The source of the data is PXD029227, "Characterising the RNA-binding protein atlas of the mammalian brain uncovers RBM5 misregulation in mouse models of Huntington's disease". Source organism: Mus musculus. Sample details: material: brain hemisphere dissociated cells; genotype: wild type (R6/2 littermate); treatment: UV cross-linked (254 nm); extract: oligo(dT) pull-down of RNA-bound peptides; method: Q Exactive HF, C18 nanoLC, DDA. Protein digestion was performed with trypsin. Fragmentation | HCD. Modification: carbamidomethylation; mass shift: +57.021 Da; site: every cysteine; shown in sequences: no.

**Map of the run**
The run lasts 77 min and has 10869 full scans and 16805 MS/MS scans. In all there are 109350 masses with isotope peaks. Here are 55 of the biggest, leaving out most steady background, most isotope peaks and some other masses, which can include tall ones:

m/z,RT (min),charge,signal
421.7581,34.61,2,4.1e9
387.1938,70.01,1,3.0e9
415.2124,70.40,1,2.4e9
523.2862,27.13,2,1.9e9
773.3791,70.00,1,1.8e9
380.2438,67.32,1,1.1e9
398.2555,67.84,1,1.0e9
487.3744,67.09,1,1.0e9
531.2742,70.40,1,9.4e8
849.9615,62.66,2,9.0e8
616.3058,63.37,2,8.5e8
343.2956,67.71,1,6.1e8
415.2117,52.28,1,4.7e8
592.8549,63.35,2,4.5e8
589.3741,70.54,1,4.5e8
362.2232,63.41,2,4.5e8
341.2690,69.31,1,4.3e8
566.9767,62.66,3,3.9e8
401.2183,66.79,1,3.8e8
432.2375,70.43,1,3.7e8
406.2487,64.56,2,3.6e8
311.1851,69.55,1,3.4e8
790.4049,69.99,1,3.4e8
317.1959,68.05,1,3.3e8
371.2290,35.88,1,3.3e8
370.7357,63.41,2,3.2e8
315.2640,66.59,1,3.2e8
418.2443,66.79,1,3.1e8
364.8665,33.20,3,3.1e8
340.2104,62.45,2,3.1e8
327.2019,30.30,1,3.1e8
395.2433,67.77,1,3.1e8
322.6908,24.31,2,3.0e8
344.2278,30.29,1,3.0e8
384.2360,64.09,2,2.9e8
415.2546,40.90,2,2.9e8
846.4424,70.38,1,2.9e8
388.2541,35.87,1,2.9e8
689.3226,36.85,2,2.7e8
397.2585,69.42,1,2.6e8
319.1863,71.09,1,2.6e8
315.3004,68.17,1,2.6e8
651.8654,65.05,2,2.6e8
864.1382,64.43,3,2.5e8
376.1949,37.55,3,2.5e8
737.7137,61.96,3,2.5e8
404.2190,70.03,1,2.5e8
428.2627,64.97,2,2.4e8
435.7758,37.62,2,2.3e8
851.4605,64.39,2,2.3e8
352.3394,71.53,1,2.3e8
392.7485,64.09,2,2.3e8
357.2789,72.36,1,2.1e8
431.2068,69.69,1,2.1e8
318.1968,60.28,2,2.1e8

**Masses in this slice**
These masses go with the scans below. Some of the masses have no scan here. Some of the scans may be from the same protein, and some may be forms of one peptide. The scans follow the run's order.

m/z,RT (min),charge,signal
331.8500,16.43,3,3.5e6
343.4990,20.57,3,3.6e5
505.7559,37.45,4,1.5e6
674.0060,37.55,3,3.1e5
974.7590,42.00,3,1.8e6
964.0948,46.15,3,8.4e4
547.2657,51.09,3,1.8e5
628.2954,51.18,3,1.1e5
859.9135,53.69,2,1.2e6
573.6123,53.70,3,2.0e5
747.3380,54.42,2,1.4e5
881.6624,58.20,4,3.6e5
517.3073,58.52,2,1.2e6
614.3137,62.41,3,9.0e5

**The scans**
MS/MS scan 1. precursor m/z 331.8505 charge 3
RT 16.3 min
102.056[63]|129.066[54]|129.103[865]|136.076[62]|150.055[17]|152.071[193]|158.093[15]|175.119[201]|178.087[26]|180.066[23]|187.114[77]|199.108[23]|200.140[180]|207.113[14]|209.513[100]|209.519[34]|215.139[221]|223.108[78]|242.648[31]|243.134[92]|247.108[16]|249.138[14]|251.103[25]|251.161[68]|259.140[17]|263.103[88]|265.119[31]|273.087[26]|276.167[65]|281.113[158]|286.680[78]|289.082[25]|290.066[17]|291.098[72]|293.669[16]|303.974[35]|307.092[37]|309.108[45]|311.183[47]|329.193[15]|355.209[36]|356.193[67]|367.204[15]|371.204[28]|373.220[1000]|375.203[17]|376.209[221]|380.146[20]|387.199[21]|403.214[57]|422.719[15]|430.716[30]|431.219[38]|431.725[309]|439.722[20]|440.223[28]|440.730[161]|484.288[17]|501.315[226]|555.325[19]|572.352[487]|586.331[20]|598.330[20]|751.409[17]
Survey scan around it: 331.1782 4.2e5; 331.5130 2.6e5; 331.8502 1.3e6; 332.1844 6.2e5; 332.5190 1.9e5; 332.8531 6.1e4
Fragment annotation: nothing assigned
Interpretation: no peptide assigned

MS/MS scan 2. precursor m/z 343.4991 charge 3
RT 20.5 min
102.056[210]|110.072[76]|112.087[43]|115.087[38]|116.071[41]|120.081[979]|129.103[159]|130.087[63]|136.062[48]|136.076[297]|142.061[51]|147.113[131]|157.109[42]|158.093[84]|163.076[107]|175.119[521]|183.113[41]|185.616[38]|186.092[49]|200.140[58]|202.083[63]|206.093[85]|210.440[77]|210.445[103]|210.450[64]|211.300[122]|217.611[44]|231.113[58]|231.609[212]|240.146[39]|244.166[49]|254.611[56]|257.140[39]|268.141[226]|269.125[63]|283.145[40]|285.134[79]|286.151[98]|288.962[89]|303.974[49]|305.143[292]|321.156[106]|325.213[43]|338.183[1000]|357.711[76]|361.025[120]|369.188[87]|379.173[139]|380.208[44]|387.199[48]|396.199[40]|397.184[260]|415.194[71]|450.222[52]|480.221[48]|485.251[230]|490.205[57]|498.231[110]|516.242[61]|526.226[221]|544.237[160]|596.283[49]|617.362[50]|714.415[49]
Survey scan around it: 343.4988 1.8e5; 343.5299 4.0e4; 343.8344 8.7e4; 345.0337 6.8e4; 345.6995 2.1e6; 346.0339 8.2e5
Fragment annotation: 102.056 (a1) | 112.087 (immonium R-NH3) | 120.081 (immonium F) | 136.076 (immonium Y) | 157.109 (y1-H2O) | 158.093 (y1-NH3) | 175.119 (y1) | 268.141 (b2-H2O) | 269.125 (b2-NH3) | 286.151 (b2) | 321.156 (y2-NH3) | 338.183 (y2) | 387.199 (a3) | 397.184 (b3-H2O) | 415.194 (b3) | 450.222 (y6++) | 485.251 (y3) | 516.242 (a4) | 526.226 (b4-H2O) | 544.237 (b4) | 596.283 (y4-H2O)
Interpretation: EREEFYR (very high)
Source protein: V-type proton ATPase subunit D (Atp6v1d, P57746)

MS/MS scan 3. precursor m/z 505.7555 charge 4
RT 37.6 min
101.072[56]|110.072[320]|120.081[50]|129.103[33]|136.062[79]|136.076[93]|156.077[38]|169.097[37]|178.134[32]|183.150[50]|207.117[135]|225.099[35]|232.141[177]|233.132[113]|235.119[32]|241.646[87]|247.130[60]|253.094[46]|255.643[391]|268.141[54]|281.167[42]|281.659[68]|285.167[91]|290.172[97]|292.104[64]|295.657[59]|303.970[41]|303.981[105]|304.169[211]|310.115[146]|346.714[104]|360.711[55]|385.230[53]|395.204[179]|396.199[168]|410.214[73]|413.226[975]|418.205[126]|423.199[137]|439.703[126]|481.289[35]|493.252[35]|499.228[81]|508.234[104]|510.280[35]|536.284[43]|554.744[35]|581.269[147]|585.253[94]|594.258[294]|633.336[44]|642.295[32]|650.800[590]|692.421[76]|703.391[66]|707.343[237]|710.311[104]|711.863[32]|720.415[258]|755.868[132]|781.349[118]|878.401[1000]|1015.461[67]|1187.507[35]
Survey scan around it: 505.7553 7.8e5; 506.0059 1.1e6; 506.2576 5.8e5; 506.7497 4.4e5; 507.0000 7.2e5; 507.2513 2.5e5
Fragment annotation: 101.072 (a1) | 110.072 (immonium H) | 136.076 (immonium Y) | 169.097 (int(PA)) | 207.117 (b3++) | 225.099 (int(DH-CO)) | 232.141 (y2) | 235.119 (int(HP)) | 247.130 (b4-NH3++) | 253.094 (int(DH)) | 255.643 (b4++) | 268.141 (b2-NH3) | 285.167 (b2) | 295.657 (b5-NH3++) | 304.169 (b5++) | 310.115 (int(GDH)) | 360.711 (b6++) | 385.230 (a3) | 396.199 (b3-NH3) | 413.226 (b3) | 418.205 (y4) | 423.199 (int(LGDH)) | 439.703 (y8++) | 493.252 (b4-NH3) | 499.228 (y9-H2O++) | 508.234 (y9++) | 510.280 (b4) | 581.269 (y5) | 585.253 (y11-H2O++) | 594.258 (y11++) | 633.336 (int(PLLGDH)) | 650.800 (y12++) | 692.421 (a6) | 703.391 (b6-NH3) | 707.343 (y13++) | 710.311 (y6) | 711.863 (b13-NH3++) | 720.415 (b6) | 755.868 (y14++) | 781.349 (y7) | 878.401 (y8) | 1015.461 (y9) | 1187.507 (y11)
Interpretation: QRQPPLLGDHPAEYGEGR (very high)
Source protein: a variant or close relative of Heterogeneous nuclear ribonucleoprotein L (Hnrnpl, Q8R081)

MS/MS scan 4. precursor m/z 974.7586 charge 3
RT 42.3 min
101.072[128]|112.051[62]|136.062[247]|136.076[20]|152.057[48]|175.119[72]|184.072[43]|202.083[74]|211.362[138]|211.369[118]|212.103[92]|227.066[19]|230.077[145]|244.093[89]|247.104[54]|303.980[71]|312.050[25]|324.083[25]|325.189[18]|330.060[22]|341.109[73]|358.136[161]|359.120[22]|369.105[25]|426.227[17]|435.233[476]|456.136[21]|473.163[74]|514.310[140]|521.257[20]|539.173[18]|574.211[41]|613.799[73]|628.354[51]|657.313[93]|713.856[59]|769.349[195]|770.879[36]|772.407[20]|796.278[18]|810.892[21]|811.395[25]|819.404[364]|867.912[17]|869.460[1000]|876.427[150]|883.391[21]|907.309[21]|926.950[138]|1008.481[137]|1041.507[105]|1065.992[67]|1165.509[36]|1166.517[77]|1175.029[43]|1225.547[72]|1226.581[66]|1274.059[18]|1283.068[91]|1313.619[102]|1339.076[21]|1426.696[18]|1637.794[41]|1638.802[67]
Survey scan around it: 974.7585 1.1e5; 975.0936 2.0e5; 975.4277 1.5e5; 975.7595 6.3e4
Fragment annotation: 101.072 (immonium Q) | 136.076 (immonium Y) | 175.119 (y1) | 202.083 (a2) | 212.103 (int(NP)) | 230.077 (b2) | 244.093 (int(DQ)) | 325.189 (int(PNL)) | 341.109 (b3-NH3) | 358.136 (b3) | 359.120 (int(DQD)) | 426.227 (y8-H2O++) | 435.233 (y8++) | 456.136 (b4-NH3) | 473.163 (b4) | 514.310 (y4) | 521.257 (y10++) | 574.211 (b5) | 613.799 (y12++) | 628.354 (y5) | 657.313 (y13++) | 713.856 (y14++) | 770.879 (y15++) | 772.407 (y7) | 810.892 (y16-NH3++) | 811.395 (y16-NH3++ iso1) | 819.404 (y16++) | 867.912 (y17-NH3++) | 869.460 (y8) | 876.427 (y17++) | 907.309 (b7) | 926.950 (y18++) | 1008.481 (y19++) | 1041.507 (y10) | 1065.992 (y20++) | 1166.517 (y21-NH3++) | 1175.029 (y21++) | 1225.547 (y22++) | 1226.581 (y12) | 1274.059 (y23-H2O++) | 1283.068 (y23++) | 1313.619 (y13) | 1426.696 (y14) | 1637.794 (y16) | 1638.802 (y16 iso1)
Interpretation: NDQDTW(diox)DYTNPNLSGQGDPGSNPNKR (high)
Source protein: Heterogeneous nuclear ribonucleoprotein L (Hnrnpl, Q8R081)

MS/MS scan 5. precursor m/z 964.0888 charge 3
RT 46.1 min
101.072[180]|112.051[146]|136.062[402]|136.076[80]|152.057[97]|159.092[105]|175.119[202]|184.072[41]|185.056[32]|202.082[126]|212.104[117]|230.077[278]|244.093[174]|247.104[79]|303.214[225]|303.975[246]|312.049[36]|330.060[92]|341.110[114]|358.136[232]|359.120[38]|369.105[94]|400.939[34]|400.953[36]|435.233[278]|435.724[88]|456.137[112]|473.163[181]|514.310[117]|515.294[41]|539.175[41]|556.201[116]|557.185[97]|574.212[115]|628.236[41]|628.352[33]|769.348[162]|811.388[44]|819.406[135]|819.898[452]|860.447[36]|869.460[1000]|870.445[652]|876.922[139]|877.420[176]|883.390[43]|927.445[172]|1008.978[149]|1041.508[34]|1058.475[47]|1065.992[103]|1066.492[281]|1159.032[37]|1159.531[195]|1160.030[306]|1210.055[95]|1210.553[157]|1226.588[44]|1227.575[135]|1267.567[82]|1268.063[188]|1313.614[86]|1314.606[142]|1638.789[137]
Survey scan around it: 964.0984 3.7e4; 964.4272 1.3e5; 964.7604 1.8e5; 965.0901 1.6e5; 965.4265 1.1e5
Relative to scan 4, this peptide measures about 32.01 Da lighter. Shared peaks include scan 4's y5, y8, y8++, y10, y12, y13, y16++ and y20++. Moved by the same mass, divided by the ion's charge: that scan's y21++ to 1159.032.
Fragment annotation: 101.072 (immonium Q) | 136.076 (immonium Y) | 159.092 (immonium W) | 175.119 (y1) | 202.082 (a2) | 230.077 (b2) | 303.214 (y2) | 341.110 (b3-NH3) | 358.136 (b3) | 359.120 (int(DQD)) | 435.233 (y8++) | 456.137 (b4-NH3) | 473.163 (b4) | 514.310 (y4) | 556.201 (b5-H2O) | 557.185 (b5-NH3) | 574.212 (b5) | 628.352 (y5) | 819.406 (y16++) | 869.460 (y8) | 1041.508 (y10) | 1065.992 (y20++) | 1159.032 (y21++) | 1226.588 (y12) | 1313.614 (y13)
Interpretation: NDQDTWDYTNPNLSGQGDPGSNPNKR (high)
Source protein: Heterogeneous nuclear ribonucleoprotein L (Hnrnpl, Q8R081)

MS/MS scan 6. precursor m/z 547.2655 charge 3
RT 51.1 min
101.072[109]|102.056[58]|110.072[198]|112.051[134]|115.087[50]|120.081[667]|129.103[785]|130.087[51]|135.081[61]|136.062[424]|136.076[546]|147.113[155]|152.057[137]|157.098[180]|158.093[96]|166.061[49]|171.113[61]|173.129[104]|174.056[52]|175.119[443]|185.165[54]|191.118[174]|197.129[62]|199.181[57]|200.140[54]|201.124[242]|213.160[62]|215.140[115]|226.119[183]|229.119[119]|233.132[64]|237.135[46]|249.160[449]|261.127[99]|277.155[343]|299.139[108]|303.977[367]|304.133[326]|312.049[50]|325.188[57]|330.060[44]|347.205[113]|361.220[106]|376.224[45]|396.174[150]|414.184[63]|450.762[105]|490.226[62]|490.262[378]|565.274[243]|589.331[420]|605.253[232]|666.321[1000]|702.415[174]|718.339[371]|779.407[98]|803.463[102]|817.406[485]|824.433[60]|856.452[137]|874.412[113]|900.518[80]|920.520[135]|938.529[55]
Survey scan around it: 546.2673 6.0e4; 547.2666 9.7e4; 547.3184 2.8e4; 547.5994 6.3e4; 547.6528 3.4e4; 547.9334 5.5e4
Fragment annotation: 101.072 (immonium Q) | 129.103 (a2) | 157.098 (b2) | 158.093 (y1-NH3) | 175.119 (y1) | 304.133 (b3) | 347.205 (y3) | 565.274 (y4) | 666.321 (y5) | 779.407 (y6)
Interpretation: GVM(ox)LSQDNITW(diox)TAR (high)
Source protein: Long-chain-fatty-acid--CoA ligase ACSBG1 (Acsbg1, Q99PU5)

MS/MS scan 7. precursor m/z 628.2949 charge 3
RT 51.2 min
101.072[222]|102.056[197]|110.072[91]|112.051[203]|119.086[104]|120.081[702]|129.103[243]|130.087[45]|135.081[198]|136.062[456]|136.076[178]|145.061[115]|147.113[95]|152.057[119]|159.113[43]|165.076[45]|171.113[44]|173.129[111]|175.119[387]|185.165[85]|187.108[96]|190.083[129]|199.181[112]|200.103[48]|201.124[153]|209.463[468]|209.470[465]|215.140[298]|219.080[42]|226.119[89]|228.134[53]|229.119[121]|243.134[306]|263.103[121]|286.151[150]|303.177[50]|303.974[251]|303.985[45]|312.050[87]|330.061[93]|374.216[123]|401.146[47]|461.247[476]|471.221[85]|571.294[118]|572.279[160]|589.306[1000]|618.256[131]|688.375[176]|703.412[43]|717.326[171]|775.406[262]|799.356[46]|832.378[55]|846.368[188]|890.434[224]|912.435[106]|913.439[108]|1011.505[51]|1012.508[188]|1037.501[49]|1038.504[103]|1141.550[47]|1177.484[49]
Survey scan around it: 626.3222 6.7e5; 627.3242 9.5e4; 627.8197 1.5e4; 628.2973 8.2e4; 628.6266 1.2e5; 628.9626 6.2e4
Fragment annotation: 101.072 (immonium Q) | 102.056 (immonium E) | 120.081 (immonium F) | 145.061 (a2) | 159.113 (int(SV-CO)) | 175.119 (y1) | 187.108 (int(SV)) | 200.103 (int(QA)) | 201.124 (int(VE-CO)) | 219.080 (int(AM(ox))) | 228.134 (int(VQ)) | 229.119 (int(VE)) | 263.103 (int(FD)) | 286.151 (y2-NH3) | 303.177 (y2) | 374.216 (y3) | 461.247 (y4) | 471.221 (b5) | 571.294 (y5-H2O) | 572.279 (y5-NH3) | 589.306 (y5) | 618.256 (b6) | 688.375 (y6) | 717.326 (b7) | 775.406 (y7) | 846.368 (b8) | 890.434 (y8) | 1037.501 (y9) | 1177.484 (b11-H2O)
Interpretation: N(deam)GVQAM(ox)VEFDSVQSAQR (very high)
Source protein: Heterogeneous nuclear ribonucleoprotein L (Hnrnpl, Q8R081)

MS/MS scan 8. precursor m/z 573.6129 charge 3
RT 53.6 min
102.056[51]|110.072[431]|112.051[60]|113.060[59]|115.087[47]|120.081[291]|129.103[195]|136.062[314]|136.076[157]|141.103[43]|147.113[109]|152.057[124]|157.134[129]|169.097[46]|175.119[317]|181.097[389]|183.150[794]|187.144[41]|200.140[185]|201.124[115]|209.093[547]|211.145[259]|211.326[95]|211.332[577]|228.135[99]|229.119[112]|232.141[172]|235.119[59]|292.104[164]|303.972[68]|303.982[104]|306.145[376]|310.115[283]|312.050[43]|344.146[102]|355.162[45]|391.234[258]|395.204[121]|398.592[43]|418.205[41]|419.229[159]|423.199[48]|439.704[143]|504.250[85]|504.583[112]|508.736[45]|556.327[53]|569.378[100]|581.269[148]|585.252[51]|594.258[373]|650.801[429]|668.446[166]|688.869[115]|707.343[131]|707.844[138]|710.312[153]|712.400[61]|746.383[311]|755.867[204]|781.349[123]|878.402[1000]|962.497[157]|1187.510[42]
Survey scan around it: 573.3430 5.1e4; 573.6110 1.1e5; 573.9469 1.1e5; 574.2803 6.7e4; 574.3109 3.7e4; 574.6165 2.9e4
Against scan 3, the neutral mass is about 301.18 Da lighter. The peaks in common include scan 3's y7, y8, y8++, y11, y11++, y12++, y13++ and y14++. Moved by the same mass: scan 3's b6 to 419.229 (b4 here).
Fragment annotation: 102.056 (immonium E) | 110.072 (immonium H) | 136.076 (immonium Y) | 141.103 (int(PA-CO)) | 169.097 (int(PA)) | 175.119 (y1) | 181.097 (y3++) | 183.150 (int(PL-CO)) | 209.093 (b2) | 211.145 (int(PL)) | 232.141 (y2) | 235.119 (int(HP)) | 306.145 (b3) | 310.115 (int(GDH)) | 391.234 (a4) | 418.205 (y4) | 419.229 (b4) | 423.199 (int(LGDH)) | 439.704 (y8++) | 504.250 (y14+++) | 504.583 (y14+++ iso1) | 581.269 (y5) | 585.252 (y11-H2O++) | 594.258 (y11++) | 650.801 (y12++) | 707.343 (y13++) | 707.844 (y13++ iso1) | 710.312 (y6) | 755.867 (y14++) | 781.349 (y7) | 878.402 (y8) | 1187.510 (y11)
Interpretation: (pyro)-QPPLLGDHPAEYGEGR (very high)
Source protein: a variant or close relative of Heterogeneous nuclear ribonucleoprotein L (Hnrnpl, Q8R081)

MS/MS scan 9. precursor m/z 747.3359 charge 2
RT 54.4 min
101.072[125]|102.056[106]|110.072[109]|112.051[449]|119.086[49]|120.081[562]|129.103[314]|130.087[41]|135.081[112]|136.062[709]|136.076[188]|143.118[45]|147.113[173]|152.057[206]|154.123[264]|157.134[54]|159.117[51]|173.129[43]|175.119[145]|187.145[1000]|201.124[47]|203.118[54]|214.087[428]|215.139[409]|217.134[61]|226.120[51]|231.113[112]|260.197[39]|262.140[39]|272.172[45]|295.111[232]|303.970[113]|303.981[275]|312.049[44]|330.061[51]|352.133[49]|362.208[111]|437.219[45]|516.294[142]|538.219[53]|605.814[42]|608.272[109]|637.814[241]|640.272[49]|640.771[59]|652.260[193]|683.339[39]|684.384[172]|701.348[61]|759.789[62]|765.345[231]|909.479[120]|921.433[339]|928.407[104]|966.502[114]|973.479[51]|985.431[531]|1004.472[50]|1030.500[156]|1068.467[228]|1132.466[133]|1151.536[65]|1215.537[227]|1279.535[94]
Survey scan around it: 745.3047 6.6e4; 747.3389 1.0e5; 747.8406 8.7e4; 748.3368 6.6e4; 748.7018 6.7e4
Fragment annotation: 102.056 (immonium E) | 120.081 (immonium F) | 129.103 (y1-H2O) | 130.087 (y1-NH3) | 136.076 (immonium Y) | 147.113 (y1) | 187.145 (a2) | 215.139 (b2) | 262.140 (y2) | 352.133 (int(FM(ox)G)) | 362.208 (b3) | 538.219 (y4) | 608.272 (y10-CH4SO++) | 640.272 (y10++) | 640.771 (y10++ iso1) | 652.260 (y5) | 701.348 (y6-CH4SO) | 765.345 (y6) | 921.433 (y8-CH4SO) | 928.407 (y7) | 985.431 (y8) | 1068.467 (y9-CH4SO) | 1132.466 (y9) | 1215.537 (y10-CH4SO) | 1279.535 (y10)
Interpretation: TIFM(ox)GYLNM(ox)EDK (very high)
Source protein: Long-chain-fatty-acid--CoA ligase ACSBG1 (Acsbg1, Q99PU5)

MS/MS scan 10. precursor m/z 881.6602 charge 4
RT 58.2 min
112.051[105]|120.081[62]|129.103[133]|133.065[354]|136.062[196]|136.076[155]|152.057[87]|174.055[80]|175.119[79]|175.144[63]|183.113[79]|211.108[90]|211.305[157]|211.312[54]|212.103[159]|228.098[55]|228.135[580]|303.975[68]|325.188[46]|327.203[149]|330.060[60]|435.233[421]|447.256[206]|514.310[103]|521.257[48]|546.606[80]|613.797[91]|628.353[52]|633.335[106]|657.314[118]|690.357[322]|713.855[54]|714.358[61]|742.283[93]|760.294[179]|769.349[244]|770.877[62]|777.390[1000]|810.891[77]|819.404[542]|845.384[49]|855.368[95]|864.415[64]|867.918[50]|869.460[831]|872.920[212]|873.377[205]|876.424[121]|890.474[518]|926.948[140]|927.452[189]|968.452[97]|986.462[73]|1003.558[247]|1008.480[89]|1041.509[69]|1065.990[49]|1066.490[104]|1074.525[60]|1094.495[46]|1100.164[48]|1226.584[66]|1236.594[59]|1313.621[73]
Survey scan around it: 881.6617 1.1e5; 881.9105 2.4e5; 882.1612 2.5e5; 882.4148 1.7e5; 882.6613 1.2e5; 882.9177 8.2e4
Compared with scan 4, this peptide measures about 601.36 Da heavier. The peaks in common include scan 4's y13++, y14++, y15++, y16++, y17++, y18++, y19++ and y20++. Shifted by that mass: that scan's b4 to 1074.525 (b9 here).
Fragment annotation: 120.081 (immonium F) | 136.076 (immonium Y) | 175.119 (y1) | 211.108 (b2-NH3) | 212.103 (int(NP)) | 228.135 (b2) | 325.188 (int(PNL)) | 327.203 (b3) | 435.233 (y8++) | 514.310 (y4) | 521.257 (y10++) | 546.606 (y16+++) | 613.797 (y12++) | 628.353 (y5) | 657.314 (y13++) | 713.855 (y14++) | 714.358 (y14++ iso1) | 770.877 (y15++) | 810.891 (y16-NH3++) | 819.404 (y16++) | 867.918 (y17-NH3++) | 869.460 (y8) | 876.424 (y17++) | 926.948 (y18++) | 927.452 (y18++ iso1) | 1008.480 (y19++) | 1041.509 (y10) | 1065.990 (y20++) | 1066.490 (y20++ iso1) | 1074.525 (b9) | 1226.584 (y12) | 1313.621 (y13)
Interpretation: LNVFKNDQDTW(diox)DYTNPNLSGQGDPGSNPNKR (high)
Source protein: Heterogeneous nuclear ribonucleoprotein L (Hnrnpl, Q8R081)

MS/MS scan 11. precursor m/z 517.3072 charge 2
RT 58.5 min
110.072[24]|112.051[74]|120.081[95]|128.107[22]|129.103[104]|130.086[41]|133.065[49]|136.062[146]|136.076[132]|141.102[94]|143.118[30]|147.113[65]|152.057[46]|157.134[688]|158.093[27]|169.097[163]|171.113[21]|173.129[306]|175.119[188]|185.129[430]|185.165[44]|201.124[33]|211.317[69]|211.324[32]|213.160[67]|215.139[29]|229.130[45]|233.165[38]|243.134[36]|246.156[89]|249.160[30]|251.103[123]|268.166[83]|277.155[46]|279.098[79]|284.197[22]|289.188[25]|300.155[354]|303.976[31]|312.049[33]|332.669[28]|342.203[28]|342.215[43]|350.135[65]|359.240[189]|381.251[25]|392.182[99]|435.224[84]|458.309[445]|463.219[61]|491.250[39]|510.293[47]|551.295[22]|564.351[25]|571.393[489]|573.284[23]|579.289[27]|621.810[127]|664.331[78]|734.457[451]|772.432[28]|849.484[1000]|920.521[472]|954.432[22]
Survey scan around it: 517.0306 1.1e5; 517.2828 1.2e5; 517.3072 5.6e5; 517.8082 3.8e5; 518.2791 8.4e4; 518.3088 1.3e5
Fragment annotation: 136.076 (immonium Y) | 157.134 (a2) | 158.093 (y1-NH3) | 175.119 (y1) | 185.129 (b2) | 185.165 (int(LV-CO)) | 213.160 (int(LV)) | 229.130 (y2-NH3) | 246.156 (y2) | 249.160 (int(YL-CO)) | 251.103 (int(DY-CO)) | 277.155 (int(YL)) | 279.098 (int(DY)) | 284.197 (int(VLA)) | 300.155 (b3) | 342.215 (y3-NH3) | 350.135 (int(ADY)) | 359.240 (y3) | 392.182 (int(DYL)) | 435.224 (a4) | 458.309 (y4) | 463.219 (b4) | 491.250 (int(DYLV)) | 571.393 (y5) | 734.457 (y6) | 849.484 (y7) | 920.521 (y8)
Interpretation: LADYLVLAR (very high)
Source protein: Long-chain-fatty-acid--CoA ligase ACSBG1 (Acsbg1, Q99PU5)

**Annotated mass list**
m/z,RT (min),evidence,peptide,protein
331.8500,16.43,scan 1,unknown,-
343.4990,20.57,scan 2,EREEFYR,Atp6v1d
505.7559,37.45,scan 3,QRQPPLLGDHPAEYGEGR,a variant or close relative of Hnrnpl
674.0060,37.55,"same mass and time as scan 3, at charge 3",QRQPPLLGDHPAEYGEGR,a variant or close relative of Hnrnpl
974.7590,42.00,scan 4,NDQDTW(diox)DYTNPNLSGQGDPGSNPNKR,Hnrnpl
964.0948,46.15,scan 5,NDQDTWDYTNPNLSGQGDPGSNPNKR,Hnrnpl
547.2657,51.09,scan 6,GVM(ox)LSQDNITW(diox)TAR,Acsbg1
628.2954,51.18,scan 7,N(deam)GVQAM(ox)VEFDSVQSAQR,Hnrnpl
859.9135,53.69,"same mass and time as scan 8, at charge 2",(pyro)-QPPLLGDHPAEYGEGR,a variant or close relative of Hnrnpl
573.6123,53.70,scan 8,(pyro)-QPPLLGDHPAEYGEGR,a variant or close relative of Hnrnpl
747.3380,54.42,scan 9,TIFM(ox)GYLNM(ox)EDK,Acsbg1
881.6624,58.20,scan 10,LNVFKNDQDTW(diox)DYTNPNLSGQGDPGSNPNKR,Hnrnpl
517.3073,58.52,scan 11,LADYLVLAR,Acsbg1
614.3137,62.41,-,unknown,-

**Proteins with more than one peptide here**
- Scans 3, 4, 5, 7, 8 and 10: 5 peptides of Heterogeneous nuclear ribonucleoprotein L (Hnrnpl, Q8R081) or of its close relatives.
- Scans 6, 9 and 11: 3 peptides of Long-chain-fatty-acid--CoA ligase ACSBG1 (Acsbg1, Q99PU5). These scans cover residues 288-301, 424-432 and 521-532 of its 721 residues.